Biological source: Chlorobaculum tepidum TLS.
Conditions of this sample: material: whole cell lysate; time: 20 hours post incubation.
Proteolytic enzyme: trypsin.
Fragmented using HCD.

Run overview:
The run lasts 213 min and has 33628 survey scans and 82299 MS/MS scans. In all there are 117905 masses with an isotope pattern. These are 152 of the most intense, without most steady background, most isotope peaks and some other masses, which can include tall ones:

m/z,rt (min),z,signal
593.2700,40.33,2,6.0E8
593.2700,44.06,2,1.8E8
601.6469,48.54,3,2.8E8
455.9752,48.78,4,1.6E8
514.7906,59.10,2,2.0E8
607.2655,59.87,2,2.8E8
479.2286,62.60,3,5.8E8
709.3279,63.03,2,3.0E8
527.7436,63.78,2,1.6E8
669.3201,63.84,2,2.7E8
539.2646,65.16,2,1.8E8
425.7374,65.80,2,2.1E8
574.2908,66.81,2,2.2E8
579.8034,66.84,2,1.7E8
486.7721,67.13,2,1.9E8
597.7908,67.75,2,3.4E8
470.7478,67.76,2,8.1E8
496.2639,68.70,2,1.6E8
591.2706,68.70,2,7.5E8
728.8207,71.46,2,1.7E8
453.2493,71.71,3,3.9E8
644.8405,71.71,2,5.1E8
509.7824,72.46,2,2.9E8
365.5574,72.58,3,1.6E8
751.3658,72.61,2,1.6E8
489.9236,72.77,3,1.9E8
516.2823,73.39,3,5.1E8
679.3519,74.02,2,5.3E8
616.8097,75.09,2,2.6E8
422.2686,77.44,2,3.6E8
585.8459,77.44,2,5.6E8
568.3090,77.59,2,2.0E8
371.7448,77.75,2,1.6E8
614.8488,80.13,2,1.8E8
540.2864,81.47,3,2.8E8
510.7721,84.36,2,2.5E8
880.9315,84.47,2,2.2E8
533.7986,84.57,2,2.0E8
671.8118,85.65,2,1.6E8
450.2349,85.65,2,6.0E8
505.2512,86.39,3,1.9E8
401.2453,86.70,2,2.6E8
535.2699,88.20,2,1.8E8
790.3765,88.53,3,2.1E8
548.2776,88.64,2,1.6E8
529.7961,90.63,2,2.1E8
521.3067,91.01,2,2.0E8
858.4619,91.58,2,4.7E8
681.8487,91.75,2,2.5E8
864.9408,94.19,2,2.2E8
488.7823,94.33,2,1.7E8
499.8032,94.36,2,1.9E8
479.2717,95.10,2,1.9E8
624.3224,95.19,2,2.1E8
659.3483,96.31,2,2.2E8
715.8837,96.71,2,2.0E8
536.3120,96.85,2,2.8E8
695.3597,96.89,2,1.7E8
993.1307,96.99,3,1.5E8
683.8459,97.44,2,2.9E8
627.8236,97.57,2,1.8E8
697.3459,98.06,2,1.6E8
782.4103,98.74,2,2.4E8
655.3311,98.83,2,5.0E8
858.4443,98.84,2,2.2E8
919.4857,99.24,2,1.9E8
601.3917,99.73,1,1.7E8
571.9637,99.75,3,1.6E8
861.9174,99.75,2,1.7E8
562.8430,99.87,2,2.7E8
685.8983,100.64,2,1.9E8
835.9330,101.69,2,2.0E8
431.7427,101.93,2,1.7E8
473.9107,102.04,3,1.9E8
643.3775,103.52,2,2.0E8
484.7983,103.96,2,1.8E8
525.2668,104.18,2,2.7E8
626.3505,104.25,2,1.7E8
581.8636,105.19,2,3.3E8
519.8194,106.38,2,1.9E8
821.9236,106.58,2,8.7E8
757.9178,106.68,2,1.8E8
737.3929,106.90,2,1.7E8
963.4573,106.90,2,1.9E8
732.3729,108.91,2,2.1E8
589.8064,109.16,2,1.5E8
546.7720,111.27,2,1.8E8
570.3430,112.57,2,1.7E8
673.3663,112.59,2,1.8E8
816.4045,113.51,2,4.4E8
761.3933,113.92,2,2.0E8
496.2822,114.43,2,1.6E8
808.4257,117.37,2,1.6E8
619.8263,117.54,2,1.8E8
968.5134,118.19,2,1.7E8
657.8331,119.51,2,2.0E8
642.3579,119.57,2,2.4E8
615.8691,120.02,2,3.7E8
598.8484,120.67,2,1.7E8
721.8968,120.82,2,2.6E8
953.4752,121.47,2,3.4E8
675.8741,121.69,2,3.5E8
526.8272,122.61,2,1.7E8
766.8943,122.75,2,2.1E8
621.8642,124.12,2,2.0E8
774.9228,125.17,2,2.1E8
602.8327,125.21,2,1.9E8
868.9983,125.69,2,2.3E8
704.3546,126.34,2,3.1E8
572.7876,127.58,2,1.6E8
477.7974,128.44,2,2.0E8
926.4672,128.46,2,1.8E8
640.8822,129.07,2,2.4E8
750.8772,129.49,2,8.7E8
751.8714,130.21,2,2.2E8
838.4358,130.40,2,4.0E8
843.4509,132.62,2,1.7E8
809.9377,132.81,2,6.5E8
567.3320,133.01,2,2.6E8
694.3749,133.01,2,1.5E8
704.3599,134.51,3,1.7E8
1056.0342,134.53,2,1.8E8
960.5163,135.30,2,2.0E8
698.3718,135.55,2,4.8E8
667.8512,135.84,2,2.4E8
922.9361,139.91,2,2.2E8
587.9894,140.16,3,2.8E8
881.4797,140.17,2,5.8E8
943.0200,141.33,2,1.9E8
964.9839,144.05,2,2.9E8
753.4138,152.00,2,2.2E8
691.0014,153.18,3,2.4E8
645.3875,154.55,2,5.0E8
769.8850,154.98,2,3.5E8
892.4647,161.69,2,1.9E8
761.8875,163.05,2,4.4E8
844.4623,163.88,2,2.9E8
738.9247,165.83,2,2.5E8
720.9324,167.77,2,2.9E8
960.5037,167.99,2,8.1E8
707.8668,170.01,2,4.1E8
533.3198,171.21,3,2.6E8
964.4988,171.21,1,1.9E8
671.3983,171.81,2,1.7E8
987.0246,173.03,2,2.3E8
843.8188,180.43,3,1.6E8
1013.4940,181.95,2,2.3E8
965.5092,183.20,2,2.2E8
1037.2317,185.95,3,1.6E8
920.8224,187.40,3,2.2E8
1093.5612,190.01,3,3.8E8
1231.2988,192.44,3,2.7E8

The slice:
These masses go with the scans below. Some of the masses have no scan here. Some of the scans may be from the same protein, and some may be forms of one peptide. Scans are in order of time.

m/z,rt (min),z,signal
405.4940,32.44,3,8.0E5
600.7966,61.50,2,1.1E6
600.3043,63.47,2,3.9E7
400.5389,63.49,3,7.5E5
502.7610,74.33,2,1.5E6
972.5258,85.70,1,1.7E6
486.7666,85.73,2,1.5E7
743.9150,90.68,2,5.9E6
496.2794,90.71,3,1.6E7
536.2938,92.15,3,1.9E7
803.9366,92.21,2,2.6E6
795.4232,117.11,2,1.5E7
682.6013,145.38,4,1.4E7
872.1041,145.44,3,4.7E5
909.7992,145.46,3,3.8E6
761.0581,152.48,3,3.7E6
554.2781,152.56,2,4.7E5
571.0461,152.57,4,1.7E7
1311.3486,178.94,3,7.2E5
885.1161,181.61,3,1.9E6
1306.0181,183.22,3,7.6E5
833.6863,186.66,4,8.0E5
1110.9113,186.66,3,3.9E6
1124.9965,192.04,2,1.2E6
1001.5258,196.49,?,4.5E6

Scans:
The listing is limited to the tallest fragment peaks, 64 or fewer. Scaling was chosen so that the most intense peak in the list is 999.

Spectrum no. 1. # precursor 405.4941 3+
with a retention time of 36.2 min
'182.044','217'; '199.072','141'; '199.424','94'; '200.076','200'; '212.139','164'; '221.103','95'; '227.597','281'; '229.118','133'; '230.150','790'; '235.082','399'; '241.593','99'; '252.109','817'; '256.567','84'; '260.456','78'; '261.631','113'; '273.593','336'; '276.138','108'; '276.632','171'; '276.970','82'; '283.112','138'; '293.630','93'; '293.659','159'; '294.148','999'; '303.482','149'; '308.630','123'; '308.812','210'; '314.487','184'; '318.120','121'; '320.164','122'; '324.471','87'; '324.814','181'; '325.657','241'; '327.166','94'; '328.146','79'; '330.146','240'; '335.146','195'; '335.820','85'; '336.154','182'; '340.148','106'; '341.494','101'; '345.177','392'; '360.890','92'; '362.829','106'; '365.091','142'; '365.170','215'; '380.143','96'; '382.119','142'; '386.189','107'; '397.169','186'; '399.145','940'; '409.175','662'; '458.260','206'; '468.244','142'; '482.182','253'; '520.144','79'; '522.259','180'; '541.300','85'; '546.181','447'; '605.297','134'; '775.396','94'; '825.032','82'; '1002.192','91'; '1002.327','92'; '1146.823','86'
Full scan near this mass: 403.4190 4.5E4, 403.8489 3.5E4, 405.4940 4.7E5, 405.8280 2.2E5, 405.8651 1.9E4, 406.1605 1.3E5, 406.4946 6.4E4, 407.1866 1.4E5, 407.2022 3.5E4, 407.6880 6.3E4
Best hit: not identified

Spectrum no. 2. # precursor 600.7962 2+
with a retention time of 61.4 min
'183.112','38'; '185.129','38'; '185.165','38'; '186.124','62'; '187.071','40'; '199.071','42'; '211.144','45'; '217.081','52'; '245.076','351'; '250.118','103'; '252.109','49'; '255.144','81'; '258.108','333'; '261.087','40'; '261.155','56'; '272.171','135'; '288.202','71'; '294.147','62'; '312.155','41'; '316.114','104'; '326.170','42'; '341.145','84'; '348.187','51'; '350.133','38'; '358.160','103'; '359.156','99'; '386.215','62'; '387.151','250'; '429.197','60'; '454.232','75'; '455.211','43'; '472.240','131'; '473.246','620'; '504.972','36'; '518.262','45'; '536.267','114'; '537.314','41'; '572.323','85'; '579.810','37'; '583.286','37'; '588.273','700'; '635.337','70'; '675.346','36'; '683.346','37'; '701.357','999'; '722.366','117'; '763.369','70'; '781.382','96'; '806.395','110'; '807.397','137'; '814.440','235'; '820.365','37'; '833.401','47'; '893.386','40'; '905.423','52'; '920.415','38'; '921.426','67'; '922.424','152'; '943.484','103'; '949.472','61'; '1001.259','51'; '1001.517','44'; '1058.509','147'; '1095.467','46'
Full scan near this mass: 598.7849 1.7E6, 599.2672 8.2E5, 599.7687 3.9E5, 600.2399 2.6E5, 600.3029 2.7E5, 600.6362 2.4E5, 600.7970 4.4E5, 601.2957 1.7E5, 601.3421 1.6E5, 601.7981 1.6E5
Best hit: AADEILN(deam)SNPR
Estimated probability: 0.99
Source protein: 4-hydroxy-tetrahydrodipicolinate reductase (dapB, Q8KBD8)
Assignments: 187.071: internal AD; 217.081: internal DE-28; 245.076: internal DE; 255.144: y2-17; 258.108: b3; 272.171: y2; 316.114: internal ADE; 358.160: internal DEI; 359.156: a4; 386.215: y3; 387.151: b4; 429.197: internal ADEI; 473.246: y4; 588.273: y5; 683.346: y6-18; 701.357: y6; 814.440: y7; 943.484: y8; 1058.509: y9

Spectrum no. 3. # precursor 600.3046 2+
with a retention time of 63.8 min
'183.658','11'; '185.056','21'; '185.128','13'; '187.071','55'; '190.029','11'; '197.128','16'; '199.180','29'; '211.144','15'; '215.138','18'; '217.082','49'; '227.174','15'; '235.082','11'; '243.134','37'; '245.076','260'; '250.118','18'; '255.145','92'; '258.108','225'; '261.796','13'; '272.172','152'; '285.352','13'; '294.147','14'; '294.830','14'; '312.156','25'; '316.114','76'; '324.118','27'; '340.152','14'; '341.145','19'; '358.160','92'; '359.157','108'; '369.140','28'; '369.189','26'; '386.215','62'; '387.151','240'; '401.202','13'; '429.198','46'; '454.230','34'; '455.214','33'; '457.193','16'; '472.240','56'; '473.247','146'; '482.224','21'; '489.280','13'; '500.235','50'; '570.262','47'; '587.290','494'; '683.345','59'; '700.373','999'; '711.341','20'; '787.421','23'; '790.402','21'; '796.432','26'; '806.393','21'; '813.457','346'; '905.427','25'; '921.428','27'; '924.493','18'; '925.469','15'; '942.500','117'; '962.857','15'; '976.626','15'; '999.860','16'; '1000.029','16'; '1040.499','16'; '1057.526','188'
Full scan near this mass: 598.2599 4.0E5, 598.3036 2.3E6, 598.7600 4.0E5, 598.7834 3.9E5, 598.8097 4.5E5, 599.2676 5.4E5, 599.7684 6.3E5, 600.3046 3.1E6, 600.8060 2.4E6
Compared with scan 2, this peptide measures about 0.98 Da lighter. Recurring here: that scan's b3, b4, y2, y3 and y4. Moved by the same mass: that scan's y5 to 587.290, y6 to 700.373, y7 to 813.457, y8 to 942.500, y9 to 1057.526.
Best hit: AADEILNSNPR
Estimated probability: 0.99
Source protein: 4-hydroxy-tetrahydrodipicolinate reductase (dapB, Q8KBD8)
Assignments: 187.071: internal AD; 199.180: internal IL-28; 215.138: internal EI-28; 217.082: internal DE-28; 227.174: internal IL; 243.134: internal EI; 245.076: internal DE; 255.145: y2-17; 258.108: b3; 272.172: y2; 294.147: y5^2; 316.114: internal ADE; 340.152: internal DEI-18; 358.160: internal DEI; 359.157: a4; 369.140: b4-18; 369.189: y3-17; 386.215: y3; 387.151: b4; 429.198: internal ADEI; 472.240: a5; 473.247: y4; 482.224: b5-18; 500.235: b5; 570.262: y5-17; 587.290: y5; 683.345: y6-17; 700.373: y6; 796.432: y7-17; 813.457: y7; 924.493: y8-18; 925.469: y8-17; 942.500: y8; 1040.499: y9-17; 1057.526: y9

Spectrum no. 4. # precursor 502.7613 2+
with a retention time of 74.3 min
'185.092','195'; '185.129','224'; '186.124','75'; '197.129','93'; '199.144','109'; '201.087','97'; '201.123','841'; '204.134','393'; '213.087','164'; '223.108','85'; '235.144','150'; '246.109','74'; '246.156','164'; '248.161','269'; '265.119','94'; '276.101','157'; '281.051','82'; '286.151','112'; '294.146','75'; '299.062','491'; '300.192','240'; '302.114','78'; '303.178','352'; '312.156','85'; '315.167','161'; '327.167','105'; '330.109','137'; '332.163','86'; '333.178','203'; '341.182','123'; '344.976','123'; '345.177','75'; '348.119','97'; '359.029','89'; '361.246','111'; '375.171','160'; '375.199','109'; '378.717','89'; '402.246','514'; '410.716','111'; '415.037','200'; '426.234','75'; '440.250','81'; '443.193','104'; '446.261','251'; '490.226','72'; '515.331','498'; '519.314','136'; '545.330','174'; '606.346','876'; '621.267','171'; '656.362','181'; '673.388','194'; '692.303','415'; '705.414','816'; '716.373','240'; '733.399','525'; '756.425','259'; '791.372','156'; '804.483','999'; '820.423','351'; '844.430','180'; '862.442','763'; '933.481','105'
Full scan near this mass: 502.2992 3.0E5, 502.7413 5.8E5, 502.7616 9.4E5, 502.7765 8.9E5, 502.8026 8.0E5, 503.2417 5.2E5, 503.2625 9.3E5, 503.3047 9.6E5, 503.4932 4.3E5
Best hit: AAEW(diox)LVQR
Estimated probability: 0.90
Source protein: 4-hydroxy-tetrahydrodipicolinate reductase (dapB, Q8KBD8)
Assignments: 286.151: y2-17; 303.178: y2; 402.246: y3; 515.331: y4; 716.373: y5-17; 733.399: y5; 844.430: y6-18; 862.442: y6; 933.481: y7

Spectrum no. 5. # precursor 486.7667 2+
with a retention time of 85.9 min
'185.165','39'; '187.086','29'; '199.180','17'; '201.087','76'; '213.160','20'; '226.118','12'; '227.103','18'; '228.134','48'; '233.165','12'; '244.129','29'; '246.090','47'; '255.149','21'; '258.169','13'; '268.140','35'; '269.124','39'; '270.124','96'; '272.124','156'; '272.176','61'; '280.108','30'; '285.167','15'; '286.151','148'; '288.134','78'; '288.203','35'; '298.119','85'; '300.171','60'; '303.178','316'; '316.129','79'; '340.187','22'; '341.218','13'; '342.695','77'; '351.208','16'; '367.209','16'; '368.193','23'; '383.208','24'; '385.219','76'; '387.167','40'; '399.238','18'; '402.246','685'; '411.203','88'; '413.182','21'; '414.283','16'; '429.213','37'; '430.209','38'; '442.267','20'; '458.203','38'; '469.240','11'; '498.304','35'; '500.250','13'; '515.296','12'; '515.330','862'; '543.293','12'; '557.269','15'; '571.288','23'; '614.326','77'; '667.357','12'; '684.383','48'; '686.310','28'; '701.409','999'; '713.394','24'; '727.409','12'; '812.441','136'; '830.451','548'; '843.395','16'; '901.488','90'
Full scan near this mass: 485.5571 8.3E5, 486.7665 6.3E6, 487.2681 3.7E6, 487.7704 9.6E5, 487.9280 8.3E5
Against scan 4, the neutral mass is about 31.99 Da lighter. Shared peaks include scan 4's y2, y3 and y4. Moved by the same mass: that scan's y5 to 701.409, y6 to 830.451, y7 to 901.488.
Best hit: AAEWLVQR
Estimated probability: 0.99
Source protein: 4-hydroxy-tetrahydrodipicolinate reductase (dapB, Q8KBD8)
Assignments: 185.165: internal LV-28; 201.087: internal AE; 213.160: internal LV; 228.134: internal VQ; 244.129: a3; 258.169: y4^2; 272.124: b3; 272.176: internal WL-28; 285.167: y2-18; 286.151: y2-17; 288.134: internal EW-28; 298.119: internal EW-18; 300.171: internal WL; 303.178: y2; 316.129: internal EW; 341.218: internal LVQ; 342.695: y5-17^2; 351.208: y5^2; 385.219: y3-17; 387.167: internal AEW; 399.238: internal WLV; 402.246: y3; 411.203: internal EWL-18; 429.213: internal EWL; 430.209: a4; 458.203: b4; 498.304: y4-17; 500.250: internal AEWL; 515.330: y4; 543.293: a5; 571.288: b5; 684.383: y5-17; 701.409: y5; 812.441: y6-18; 830.451: y6; 901.488: y7

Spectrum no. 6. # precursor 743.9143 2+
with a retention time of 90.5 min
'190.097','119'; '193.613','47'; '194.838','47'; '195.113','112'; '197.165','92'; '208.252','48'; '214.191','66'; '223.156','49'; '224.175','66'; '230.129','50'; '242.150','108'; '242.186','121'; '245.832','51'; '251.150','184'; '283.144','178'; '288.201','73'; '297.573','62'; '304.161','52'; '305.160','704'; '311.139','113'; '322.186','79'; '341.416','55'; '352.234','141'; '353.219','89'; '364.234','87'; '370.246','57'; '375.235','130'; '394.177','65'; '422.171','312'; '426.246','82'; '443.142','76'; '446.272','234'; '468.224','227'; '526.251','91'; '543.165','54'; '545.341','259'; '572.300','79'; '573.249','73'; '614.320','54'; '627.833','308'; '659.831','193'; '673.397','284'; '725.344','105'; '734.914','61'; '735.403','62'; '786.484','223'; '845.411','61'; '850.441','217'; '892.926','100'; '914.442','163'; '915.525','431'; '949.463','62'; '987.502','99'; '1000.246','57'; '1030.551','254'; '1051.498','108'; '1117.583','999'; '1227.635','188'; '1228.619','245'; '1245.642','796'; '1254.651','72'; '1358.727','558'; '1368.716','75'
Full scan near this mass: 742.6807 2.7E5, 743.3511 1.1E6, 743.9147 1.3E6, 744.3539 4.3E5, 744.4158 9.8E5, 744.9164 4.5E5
Best hit: KLQSDELQVASIR
Estimated probability: 0.99
Source protein: 4-hydroxy-tetrahydrodipicolinate reductase (dapB, Q8KBD8)
Assignments: 214.191: a2; 224.175: b2-18; 242.150: internal LQ; 242.186: b2; 288.201: y2; 352.234: b3-18; 353.219: b3-17; 370.246: b3; 375.235: y3; 446.272: y4; 545.341: y5; 572.300: b5; 614.320: y11-18^2; 673.397: y6; 734.914: precursor-18^2; 735.403: precursor-17^2; 786.484: y7; 915.525: y8; 1030.551: y9; 1117.583: y10; 1227.635: y11-18; 1228.619: y11-17; 1245.642: y11; 1358.727: y12

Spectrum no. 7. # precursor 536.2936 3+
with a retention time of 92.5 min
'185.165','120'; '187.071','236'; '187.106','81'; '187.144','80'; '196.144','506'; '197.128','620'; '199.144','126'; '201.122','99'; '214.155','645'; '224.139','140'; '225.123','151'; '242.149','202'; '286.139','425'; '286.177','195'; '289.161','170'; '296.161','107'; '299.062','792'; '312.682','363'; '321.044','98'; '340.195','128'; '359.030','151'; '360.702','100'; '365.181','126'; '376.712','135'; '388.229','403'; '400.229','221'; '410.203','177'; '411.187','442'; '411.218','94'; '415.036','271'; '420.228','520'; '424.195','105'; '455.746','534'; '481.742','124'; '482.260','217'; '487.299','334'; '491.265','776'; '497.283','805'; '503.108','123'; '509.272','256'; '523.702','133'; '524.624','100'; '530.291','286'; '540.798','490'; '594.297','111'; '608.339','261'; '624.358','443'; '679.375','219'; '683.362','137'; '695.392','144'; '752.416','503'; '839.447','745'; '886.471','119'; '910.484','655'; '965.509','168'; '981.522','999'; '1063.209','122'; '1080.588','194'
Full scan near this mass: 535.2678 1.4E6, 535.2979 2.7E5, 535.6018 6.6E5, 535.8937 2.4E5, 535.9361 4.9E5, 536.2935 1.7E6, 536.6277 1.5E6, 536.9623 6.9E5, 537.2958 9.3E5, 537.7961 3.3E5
Best hit: QIADVVAASGAHVVNR
Estimated probability: 0.99
Source protein: 4-hydroxy-tetrahydrodipicolinate reductase (dapB, Q8KBD8)
Assignments: 187.071: internal AD; 199.144: internal VV; 214.155: a2; 224.139: b2-18; 225.123: b2-17; 242.149: b2; 286.139: internal ADV; 289.161: y2; 296.161: b3-17; 312.682: y5^2; 376.712: y7^2; 388.229: y3; 410.203: b4-18; 411.187: b4-17; 411.218: y8-18^2; 420.228: y8^2; 455.746: y9^2; 482.260: y10-18^2; 487.299: y4; 491.265: y10^2; 509.272: b5-18; 530.291: precursor-18^3; 540.798: y11^2; 608.339: b6-18; 624.358: y5; 679.375: b7-18; 683.362: y14^2; 695.392: y6; 752.416: y7; 839.447: y8; 910.484: y9; 965.509: b11-18; 981.522: y10; 1080.588: y11

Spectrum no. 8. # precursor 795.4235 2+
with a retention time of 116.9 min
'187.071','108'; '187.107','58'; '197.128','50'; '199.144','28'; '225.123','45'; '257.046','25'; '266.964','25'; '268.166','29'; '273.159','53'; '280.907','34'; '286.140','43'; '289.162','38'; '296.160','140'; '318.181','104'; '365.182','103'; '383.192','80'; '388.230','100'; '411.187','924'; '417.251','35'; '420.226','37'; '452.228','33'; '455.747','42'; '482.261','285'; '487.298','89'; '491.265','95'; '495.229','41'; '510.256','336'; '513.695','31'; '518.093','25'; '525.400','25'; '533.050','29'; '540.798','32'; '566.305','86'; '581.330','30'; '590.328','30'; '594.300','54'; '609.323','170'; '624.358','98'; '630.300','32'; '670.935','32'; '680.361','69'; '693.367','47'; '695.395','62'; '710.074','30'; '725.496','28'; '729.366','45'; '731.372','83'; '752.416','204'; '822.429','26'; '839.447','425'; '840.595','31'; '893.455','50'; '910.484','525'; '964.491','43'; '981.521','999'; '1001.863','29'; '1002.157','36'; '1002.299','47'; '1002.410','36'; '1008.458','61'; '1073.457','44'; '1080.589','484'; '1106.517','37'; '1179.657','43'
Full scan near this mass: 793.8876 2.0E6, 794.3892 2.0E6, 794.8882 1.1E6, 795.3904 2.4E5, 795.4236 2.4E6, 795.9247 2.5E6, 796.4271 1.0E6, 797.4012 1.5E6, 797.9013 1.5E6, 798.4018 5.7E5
Compared with scan 7, this peptide measures about 17.03 Da lighter. The peaks in common include that scan's y8, y8^2, y9, y9^2, y10, y10^2, y11 and y11^2. Moved by the same mass: that scan's b2 to 225.123.
Best hit: (pyro)-QIADVVAASGAHVVNR
Estimated probability: 0.99
Source protein: 4-hydroxy-tetrahydrodipicolinate reductase (dapB, Q8KBD8)
Assignments: 187.071: internal AD; 197.128: a2; 199.144: internal VV; 225.123: b2; 268.166: a3; 286.140: internal ADV; 289.162: y2; 296.160: b3; 383.192: a4; 388.230: y3; 411.187: b4; 420.226: y8^2; 455.747: y9^2; 482.261: y10-18^2; 487.298: y4; 491.265: y10^2; 510.256: b5; 540.798: y11^2; 581.330: y12-18^2; 590.328: y12^2; 609.323: b6; 624.358: y5; 680.361: b7; 695.395: y6; 752.416: y7; 822.429: y8-17; 839.447: y8; 893.455: y9-17; 910.484: y9; 964.491: y10-17; 981.521: y10; 1080.589: y11; 1179.657: y12

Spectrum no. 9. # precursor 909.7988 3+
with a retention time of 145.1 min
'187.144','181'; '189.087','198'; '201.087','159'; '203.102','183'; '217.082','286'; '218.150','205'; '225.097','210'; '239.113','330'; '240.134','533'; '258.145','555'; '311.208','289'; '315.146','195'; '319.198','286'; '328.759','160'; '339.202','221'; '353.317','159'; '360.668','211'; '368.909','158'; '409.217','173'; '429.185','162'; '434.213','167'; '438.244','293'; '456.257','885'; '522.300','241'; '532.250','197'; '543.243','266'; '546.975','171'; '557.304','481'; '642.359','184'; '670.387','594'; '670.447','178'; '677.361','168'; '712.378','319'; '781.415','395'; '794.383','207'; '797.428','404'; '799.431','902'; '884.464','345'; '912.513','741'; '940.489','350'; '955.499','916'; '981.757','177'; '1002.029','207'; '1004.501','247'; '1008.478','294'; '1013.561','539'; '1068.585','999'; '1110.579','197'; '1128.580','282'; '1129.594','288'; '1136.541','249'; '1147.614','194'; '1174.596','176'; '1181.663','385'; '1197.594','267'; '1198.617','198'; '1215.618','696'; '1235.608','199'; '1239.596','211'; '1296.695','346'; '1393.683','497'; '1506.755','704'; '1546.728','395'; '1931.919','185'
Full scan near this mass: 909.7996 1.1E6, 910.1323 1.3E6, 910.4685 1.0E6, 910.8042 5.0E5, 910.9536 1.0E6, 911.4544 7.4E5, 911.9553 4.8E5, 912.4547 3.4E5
Best hit: LGSVFGVHSAIIDSESDTIELTHTAK
Estimated probability: 0.99
Source protein: 4-hydroxy-tetrahydrodipicolinate reductase (dapB, Q8KBD8)
Assignments: 189.087: internal SE-28; 217.082: internal SE; 218.150: y2; 225.097: internal HS; 239.113: internal TH; 240.134: b3-18; 258.145: b3; 319.198: y3; 339.202: b4-18; 409.217: internal HSAI; 438.244: y4-18; 456.257: y4; 557.304: y5; 642.359: b7-18; 670.387: y6; 781.415: y7-18; 797.428: b8; 799.431: y7; 884.464: b9; 912.513: y8; 955.499: b10; 1013.561: y9; 1068.585: b11; 1110.579: y10-18; 1128.580: y10; 1181.663: b12; 1215.618: y11; 1296.695: b13; 1546.728: y14

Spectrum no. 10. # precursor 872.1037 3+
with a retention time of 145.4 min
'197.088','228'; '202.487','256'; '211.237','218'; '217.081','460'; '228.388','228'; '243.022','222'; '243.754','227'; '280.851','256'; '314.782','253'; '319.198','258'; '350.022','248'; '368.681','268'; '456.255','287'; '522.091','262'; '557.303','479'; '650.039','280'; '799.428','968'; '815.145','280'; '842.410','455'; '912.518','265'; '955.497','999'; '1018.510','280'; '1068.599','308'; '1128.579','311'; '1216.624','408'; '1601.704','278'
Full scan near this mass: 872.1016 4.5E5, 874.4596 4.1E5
Compared with scan 9, this peptide measures about 113.09 Da lighter. The two peak together, so the shorter may have broken off the longer in the ion source. Recurring here: that scan's y3, y4, y5, y7, y8 and y10. Shifted by that mass: scan 9's b10 to 842.410 (b9 here), b11 to 955.497 (b10 here), b12 to 1068.599 (b11 here).
Best hit: GSVFGVHSAIIDSESDTIELTHTAK
Estimated probability: 0.90
Source protein: 4-hydroxy-tetrahydrodipicolinate reductase (dapB, Q8KBD8)
Assignments: 217.081: internal SE; 319.198: y3; 456.255: y4; 557.303: y5; 799.428: y7; 842.410: b9; 912.518: y8; 955.497: b10; 1068.599: b11; 1128.579: y10

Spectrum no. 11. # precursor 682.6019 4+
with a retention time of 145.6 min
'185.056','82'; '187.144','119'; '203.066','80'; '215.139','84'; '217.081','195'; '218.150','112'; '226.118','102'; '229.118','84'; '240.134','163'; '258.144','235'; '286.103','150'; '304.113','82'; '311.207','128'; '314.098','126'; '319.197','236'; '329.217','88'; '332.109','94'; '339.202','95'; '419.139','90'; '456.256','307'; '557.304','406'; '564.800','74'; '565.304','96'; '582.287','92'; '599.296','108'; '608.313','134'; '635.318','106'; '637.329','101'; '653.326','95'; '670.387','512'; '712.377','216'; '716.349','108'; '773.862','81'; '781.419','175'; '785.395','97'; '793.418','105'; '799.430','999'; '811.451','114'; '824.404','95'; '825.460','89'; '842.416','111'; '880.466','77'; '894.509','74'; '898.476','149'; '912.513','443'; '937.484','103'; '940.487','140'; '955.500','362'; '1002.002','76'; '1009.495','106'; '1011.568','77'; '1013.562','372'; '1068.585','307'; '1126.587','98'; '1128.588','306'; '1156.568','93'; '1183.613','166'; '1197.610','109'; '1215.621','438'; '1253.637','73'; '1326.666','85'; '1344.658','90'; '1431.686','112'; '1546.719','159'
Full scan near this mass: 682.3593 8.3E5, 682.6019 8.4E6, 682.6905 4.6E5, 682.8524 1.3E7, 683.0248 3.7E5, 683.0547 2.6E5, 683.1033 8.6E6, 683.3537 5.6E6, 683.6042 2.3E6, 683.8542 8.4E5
The same neutral mass as scan 9, at another charge. Shared peaks include that scan's y5, y6, y7, y8, y9, y10, y11 and y14.
Best hit: LGSVFGVHSAIIDSESDTIELTHTAK
Estimated probability: 0.99
Source protein: 4-hydroxy-tetrahydrodipicolinate reductase (dapB, Q8KBD8)
Assignments: 185.056: internal DS-18; 187.144: internal TI-28; 203.066: internal DS; 215.139: internal TI; 217.081: internal SE; 218.150: y2; 229.118: internal ID; 240.134: b3-18; 258.144: b3; 286.103: internal SES-18; 304.113: internal SES; 314.098: internal DSE-18; 319.197: y3; 332.109: internal DSE; 339.202: b4-18; 419.139: internal DSES; 456.256: y4; 557.304: y5; 564.800: y10^2; 565.304: y10^2 13C; 608.313: y11^2; 670.387: y6; 716.349: y13^2; 773.862: y14^2; 781.419: y7-18; 799.430: y7; 894.509: y8-18; 912.513: y8; 937.484: b10-18; 955.500: b10; 1013.562: y9; 1068.585: b11; 1128.588: y10; 1197.610: y11-18; 1215.621: y11; 1344.658: y12; 1431.686: y13; 1546.719: y14

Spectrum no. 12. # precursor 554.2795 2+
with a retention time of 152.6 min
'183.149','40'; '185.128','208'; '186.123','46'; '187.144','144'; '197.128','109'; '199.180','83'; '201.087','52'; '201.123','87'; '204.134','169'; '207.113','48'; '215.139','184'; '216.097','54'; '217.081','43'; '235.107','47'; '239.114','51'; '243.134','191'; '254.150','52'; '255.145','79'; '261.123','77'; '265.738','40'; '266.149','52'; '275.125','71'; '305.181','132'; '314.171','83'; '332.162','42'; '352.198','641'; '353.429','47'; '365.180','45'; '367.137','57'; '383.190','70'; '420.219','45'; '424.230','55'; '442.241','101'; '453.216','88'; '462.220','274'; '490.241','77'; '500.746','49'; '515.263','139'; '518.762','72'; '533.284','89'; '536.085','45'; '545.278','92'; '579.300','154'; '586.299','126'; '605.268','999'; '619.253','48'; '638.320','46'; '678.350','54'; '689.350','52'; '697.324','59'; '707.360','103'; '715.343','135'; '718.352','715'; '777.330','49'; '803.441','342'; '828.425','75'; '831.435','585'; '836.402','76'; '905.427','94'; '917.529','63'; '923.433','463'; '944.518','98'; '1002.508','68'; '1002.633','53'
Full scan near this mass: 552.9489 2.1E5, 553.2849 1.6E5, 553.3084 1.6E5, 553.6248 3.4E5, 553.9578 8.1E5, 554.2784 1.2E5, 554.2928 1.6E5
Best hit: ALSEQHHTGK
Estimated probability: 0.99
Source protein: 4-hydroxy-tetrahydrodipicolinate reductase (dapB, Q8KBD8)
Assignments: 185.128: b2; 186.123: y2-18; 204.134: y2; 254.150: b3-18; 305.181: y3; 383.190: b4-18; 424.230: y4-18; 442.241: y4; 453.216: y8-18^2; 462.220: y8^2; 518.762: y9^2; 545.278: precursor-18^2; 579.300: y5; 689.350: y6-18; 707.360: y6; 836.402: y7; 905.427: y8-18; 923.433: y8

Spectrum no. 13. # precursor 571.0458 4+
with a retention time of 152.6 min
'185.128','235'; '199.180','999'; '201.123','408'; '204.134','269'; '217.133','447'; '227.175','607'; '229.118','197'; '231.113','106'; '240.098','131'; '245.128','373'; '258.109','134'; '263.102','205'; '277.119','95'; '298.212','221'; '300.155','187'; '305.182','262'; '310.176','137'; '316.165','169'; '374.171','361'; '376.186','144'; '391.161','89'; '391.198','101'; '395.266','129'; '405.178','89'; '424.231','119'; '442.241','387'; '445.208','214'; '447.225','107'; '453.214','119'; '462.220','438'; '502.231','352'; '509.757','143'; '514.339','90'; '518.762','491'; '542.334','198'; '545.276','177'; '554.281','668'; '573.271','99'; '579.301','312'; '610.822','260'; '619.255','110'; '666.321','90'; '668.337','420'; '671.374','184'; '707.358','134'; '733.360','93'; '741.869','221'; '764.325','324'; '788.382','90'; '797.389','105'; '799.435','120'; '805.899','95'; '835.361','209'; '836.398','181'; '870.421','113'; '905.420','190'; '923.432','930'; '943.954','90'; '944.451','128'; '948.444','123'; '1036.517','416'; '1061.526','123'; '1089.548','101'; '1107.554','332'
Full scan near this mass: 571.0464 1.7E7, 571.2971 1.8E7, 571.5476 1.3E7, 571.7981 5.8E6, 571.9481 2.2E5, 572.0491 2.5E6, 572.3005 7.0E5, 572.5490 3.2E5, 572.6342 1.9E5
Against scan 12, this peptide measures about 1173.61 Da heavier. The two peak together, so the shorter may have broken off the longer in the ion source. The peaks in common include scan 12's y3, y4, y5, y6, y7, y8, y8^2 and y9^2.
Best hit: LIAPFEQFDIALSEQHHTGK
Estimated probability: 0.99
Source protein: 4-hydroxy-tetrahydrodipicolinate reductase (dapB, Q8KBD8)
Assignments: 185.128: internal IA; 199.180: a2; 201.123: internal LS; 204.134: y2; 217.133: internal PF-28; 227.175: b2; 229.118: internal DI; 240.098: internal EQ-18; 245.128: internal PF; 258.109: internal EQ; 263.102: internal FD; 277.119: internal FE; 298.212: b3; 300.155: internal DIA; 305.182: y3; 316.165: internal APF; 374.171: internal PFE; 376.186: internal FDI; 391.161: internal QFD; 395.266: b4; 405.178: internal FEQ; 424.231: y4-18; 442.241: y4; 445.208: internal APFE; 447.225: internal FDIA; 453.214: y8-18^2; 462.220: y8^2; 502.231: internal PFEQ; 509.757: y9-18^2; 514.339: a5; 518.762: y9^2; 542.334: b5; 545.276: y10-18^2; 554.281: y10^2; 579.301: y5; 610.822: y11^2; 668.337: y12^2; 671.374: b6; 707.358: y6; 733.360: y13-17^2; 741.869: y13^2; 764.325: internal PFEQFD; 797.389: y14-17^2; 799.435: b7; 805.899: y14^2; 836.398: y7; 870.421: y15^2; 905.420: y8-18; 923.432: y8; 943.954: y16^2; 944.451: y16^2 13C; 1036.517: y9; 1061.526: b9; 1089.548: y10-18; 1107.554: y10

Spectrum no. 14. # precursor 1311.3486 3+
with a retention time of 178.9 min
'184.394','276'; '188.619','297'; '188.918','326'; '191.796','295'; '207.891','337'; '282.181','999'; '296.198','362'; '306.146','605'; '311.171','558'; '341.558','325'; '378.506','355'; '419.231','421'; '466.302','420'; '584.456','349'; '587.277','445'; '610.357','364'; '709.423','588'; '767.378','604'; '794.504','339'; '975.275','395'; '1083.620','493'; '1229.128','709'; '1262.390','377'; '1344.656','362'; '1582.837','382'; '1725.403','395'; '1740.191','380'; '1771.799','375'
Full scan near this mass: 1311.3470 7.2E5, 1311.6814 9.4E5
Best hit: SAFLANYPALIASGVPVVVGTTGWDDVM(ox)PQVREEVVK selected as M+1
Estimated probability: 0.50
Close rivals: SAFLANYPALIASGVPVVVGTTGW(ox)DDVMPQVREEVVK selected as M+1, 0.10; something unlisted, 0.40
The peaks do not settle the modification site.
Source protein: 4-hydroxy-tetrahydrodipicolinate reductase (dapB, Q8KBD8), if the peptide is right
Assignments, assuming the first: 282.181: internal PAL; 296.198: internal VPV; 306.146: b3; 419.231: b4; 466.302: internal PALIA; 587.277: b6-17; 767.378: b7; 1083.620: y9; 1582.837: y30^2

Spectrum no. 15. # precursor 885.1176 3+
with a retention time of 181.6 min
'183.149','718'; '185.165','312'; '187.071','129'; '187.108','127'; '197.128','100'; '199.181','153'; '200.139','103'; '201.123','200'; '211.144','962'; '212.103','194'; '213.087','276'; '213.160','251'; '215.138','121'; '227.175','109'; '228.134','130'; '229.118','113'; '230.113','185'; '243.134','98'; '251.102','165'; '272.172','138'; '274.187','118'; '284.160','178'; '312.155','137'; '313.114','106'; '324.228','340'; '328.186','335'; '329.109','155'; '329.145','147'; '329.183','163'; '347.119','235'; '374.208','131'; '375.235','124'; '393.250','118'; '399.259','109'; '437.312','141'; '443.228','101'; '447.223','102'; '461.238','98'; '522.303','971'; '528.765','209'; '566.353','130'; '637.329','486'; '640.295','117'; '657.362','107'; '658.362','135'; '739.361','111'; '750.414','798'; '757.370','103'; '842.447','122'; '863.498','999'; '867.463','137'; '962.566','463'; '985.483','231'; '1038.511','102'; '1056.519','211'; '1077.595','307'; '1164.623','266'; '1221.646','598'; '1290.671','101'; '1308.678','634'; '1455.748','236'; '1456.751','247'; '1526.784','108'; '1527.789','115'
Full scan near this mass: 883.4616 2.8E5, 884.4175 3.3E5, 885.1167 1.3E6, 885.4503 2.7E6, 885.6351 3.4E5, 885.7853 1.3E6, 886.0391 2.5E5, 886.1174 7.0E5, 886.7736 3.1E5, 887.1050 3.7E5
Best hit: VLDVNDTIDAAAFSGSDVIIDFTVR
Estimated probability: 0.99
Source protein: 4-hydroxy-tetrahydrodipicolinate reductase (dapB, Q8KBD8)
Assignments: 185.165: a2; 187.071: internal DA; 197.128: internal TI-18; 199.181: internal II-28; 201.123: internal TV; 213.160: b2; 215.138: internal TI; 227.175: internal II; 229.118: internal LD; 274.187: y2; 328.186: b3; 329.145: internal DVN; 347.119: internal SGSD; 375.235: y3; 522.303: y4; 637.329: y5; 739.361: b7-18; 750.414: y6; 757.370: b7; 863.498: y7; 962.566: y8; 985.483: b9; 1038.511: b10-18; 1056.519: b10; 1077.595: y9; 1164.623: y10; 1221.646: y11; 1290.671: y12-18; 1308.678: y12; 1455.748: y13; 1456.751: y13 13C; 1526.784: y14; 1527.789: y14 13C

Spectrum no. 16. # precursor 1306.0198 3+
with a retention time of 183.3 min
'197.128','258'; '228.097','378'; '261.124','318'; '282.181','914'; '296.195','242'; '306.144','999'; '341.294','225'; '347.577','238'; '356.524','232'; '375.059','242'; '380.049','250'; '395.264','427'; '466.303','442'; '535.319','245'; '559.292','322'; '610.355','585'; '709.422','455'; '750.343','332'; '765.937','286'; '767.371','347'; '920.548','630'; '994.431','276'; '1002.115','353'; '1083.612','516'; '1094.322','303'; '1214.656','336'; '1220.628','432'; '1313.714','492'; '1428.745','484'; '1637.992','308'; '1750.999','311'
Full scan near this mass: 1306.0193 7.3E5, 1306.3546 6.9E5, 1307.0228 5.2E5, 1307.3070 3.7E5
Best hit: SAFLANYPALIASGVPVVVGTTGWDDVMPQVREEVVK selected as M+1
Estimated probability: 0.60
Close rivals: something unlisted, 0.40
Source protein: 4-hydroxy-tetrahydrodipicolinate reductase (dapB, Q8KBD8), if the peptide is right
Assignments: 282.181: internal PAL; 296.195: internal VPV; 306.144: b3; 395.264: internal PALI; 466.303: internal PALIA; 750.343: b7-17; 767.371: b7; 1083.612: y9; 1214.656: y10; 1220.628: y22^2; 1313.714: y11; 1428.745: y12

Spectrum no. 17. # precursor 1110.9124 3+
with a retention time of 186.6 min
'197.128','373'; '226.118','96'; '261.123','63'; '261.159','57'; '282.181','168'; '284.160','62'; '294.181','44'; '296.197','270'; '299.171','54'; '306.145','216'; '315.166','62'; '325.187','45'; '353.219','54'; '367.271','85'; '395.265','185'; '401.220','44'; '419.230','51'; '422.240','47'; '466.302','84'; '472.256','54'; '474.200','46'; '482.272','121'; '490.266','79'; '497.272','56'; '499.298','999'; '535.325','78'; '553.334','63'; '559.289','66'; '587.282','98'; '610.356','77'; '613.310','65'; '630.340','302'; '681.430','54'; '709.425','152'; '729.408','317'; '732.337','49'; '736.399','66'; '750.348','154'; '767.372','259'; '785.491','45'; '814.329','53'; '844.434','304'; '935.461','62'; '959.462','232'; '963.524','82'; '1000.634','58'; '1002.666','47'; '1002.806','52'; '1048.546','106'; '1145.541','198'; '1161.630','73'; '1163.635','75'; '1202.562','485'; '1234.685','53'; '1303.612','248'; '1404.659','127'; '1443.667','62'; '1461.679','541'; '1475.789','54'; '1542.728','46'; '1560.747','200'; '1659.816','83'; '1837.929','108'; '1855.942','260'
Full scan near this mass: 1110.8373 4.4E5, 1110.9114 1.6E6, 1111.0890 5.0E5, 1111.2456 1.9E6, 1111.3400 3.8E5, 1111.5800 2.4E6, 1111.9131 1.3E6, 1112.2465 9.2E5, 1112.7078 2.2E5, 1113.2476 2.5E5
Best hit: SAFLANYPALIASGVPVVVGTTGWDDVMPQVR
Estimated probability: 0.99
Source protein: 4-hydroxy-tetrahydrodipicolinate reductase (dapB, Q8KBD8)
Assignments: 197.128: internal VP; 226.118: internal PQ; 261.123: internal YP; 261.159: internal FL; 282.181: internal PAL; 296.197: internal VPV; 299.171: internal LAN; 306.145: b3; 315.166: internal ASGV; 325.187: internal PQV; 353.219: internal GVPV; 395.265: internal PALI; 401.220: b4-18; 419.230: b4; 466.302: internal PALIA; 472.256: b5-18; 482.272: y4-17; 490.266: b5; 499.298: y4; 553.334: internal PALIAS; 587.282: b6-17; 613.310: y5-17; 630.340: y5; 729.408: y6; 750.348: b7-17; 767.372: b7; 844.434: y7; 935.461: b9; 959.462: y8; 1048.546: b10; 1145.541: y9; 1161.630: b11; 1202.562: y10; 1303.612: y11; 1404.659: y12; 1443.667: y13-18; 1461.679: y13; 1475.789: b15; 1542.728: y14-18; 1560.747: y14; 1659.816: y15; 1837.929: y17-18; 1855.942: y17

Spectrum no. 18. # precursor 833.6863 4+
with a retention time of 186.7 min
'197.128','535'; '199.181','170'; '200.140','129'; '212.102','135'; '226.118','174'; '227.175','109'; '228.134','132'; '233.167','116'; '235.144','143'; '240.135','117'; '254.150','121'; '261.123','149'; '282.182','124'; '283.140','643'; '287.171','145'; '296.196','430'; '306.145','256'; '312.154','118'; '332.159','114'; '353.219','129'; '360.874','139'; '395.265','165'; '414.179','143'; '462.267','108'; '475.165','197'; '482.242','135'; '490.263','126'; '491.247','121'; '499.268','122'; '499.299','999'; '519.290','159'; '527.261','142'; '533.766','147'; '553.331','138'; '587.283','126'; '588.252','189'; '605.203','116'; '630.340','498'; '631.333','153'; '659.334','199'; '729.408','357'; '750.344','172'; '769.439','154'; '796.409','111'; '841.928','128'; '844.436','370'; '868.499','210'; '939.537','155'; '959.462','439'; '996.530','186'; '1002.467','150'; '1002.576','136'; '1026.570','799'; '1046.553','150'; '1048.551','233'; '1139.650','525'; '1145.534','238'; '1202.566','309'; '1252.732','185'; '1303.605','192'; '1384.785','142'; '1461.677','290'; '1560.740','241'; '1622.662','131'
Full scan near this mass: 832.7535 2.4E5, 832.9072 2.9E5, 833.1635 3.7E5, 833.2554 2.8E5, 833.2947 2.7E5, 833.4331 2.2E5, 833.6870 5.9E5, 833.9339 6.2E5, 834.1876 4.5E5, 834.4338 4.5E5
Best hit: SAFLANYPALIASGVPVVVGTTGWDDVMPQVR selected as M+1
Estimated probability: 0.90
Source protein: 4-hydroxy-tetrahydrodipicolinate reductase (dapB, Q8KBD8)
Assignments: 254.150: internal GVP; 282.182: internal PAL; 296.196: internal VPV; 306.145: b3; 332.159: internal YPA; 353.219: internal GVPV; 395.265: internal PALI; 490.263: b5; 499.299: y4; 553.331: internal PALIAS; 587.283: b6-17; 630.340: y5; 729.408: y6; 750.344: b7-17; 844.436: y7; 959.462: y8; 1048.551: b10; 1145.534: y9; 1202.566: y10; 1303.605: y11; 1461.677: y13; 1560.740: y14

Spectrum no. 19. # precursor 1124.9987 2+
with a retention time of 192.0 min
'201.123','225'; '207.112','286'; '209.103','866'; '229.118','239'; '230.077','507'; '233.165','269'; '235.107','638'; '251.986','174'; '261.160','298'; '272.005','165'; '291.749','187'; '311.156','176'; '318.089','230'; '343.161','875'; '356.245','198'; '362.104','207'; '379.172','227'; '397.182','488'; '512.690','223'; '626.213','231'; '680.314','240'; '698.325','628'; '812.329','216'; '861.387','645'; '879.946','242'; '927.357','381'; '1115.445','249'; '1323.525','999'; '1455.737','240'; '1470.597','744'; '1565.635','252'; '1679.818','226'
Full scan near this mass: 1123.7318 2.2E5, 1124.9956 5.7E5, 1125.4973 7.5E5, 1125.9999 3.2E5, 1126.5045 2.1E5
Best hit: HATSPGFYTMDDFLNDLFSA
Estimated probability: 0.90
Source protein: 4-hydroxy-tetrahydrodipicolinate reductase (dapB, Q8KBD8)
Assignments: 201.123: internal DL-28; 207.112: internal FS-28; 209.103: b2; 229.118: internal DL; 230.077: internal ND; 233.165: internal FL-28; 235.107: internal FS; 261.160: internal FL; 343.161: internal LND; 362.104: internal MDD; 379.172: b4-18; 397.182: b4; 680.314: b7-18; 698.325: b7; 861.387: b8; 1323.525: b12; 1470.597: b13

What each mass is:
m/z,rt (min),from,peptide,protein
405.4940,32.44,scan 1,unknown,-
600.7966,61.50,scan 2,AADEILN(deam)SNPR,dapB
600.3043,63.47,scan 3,AADEILNSNPR,dapB
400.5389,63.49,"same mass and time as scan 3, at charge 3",AADEILNSNPR,dapB
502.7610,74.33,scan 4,AAEW(diox)LVQR,dapB
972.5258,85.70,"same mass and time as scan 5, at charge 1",AAEWLVQR,dapB
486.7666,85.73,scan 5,AAEWLVQR,dapB
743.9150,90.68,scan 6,KLQSDELQVASIR,dapB
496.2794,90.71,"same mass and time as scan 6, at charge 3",KLQSDELQVASIR,dapB
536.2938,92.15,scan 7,QIADVVAASGAHVVNR,dapB
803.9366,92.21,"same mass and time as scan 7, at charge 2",QIADVVAASGAHVVNR,dapB
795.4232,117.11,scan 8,(pyro)-QIADVVAASGAHVVNR,dapB
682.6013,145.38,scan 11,LGSVFGVHSAIIDSESDTIELTHTAK,dapB
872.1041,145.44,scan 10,GSVFGVHSAIIDSESDTIELTHTAK,dapB
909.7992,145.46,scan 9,LGSVFGVHSAIIDSESDTIELTHTAK,dapB
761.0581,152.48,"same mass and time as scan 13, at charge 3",LIAPFEQFDIALSEQHHTGK,dapB
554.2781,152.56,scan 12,ALSEQHHTGK,dapB
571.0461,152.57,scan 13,LIAPFEQFDIALSEQHHTGK,dapB
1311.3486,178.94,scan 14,SAFLANYPALIASGVPVVVGTTGWDDVM(ox)PQVREEVVK selected as M+1 (uncertain),"dapB, if the peptide is right"
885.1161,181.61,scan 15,VLDVNDTIDAAAFSGSDVIIDFTVR,dapB
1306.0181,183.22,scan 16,SAFLANYPALIASGVPVVVGTTGWDDVMPQVREEVVK selected as M+1 (uncertain),"dapB, if the peptide is right"
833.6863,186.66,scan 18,SAFLANYPALIASGVPVVVGTTGWDDVMPQVR selected as M+1,dapB
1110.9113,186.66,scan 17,SAFLANYPALIASGVPVVVGTTGWDDVMPQVR,dapB
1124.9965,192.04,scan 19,HATSPGFYTMDDFLNDLFSA,dapB
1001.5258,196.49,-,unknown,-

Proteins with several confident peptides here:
- Scans 2, 3, 4, 5, 6, 7, 8, 9, 10, 11, 12, 13, 15, 17, 18 and 19: 11 peptides of 4-hydroxy-tetrahydrodipicolinate reductase (dapB, Q8KBD8). These scans cover residues 14-86, 119-138, 149-159, 172-210 and 222-249 of its 249 residues. Scans 14 and 16 may belong here too.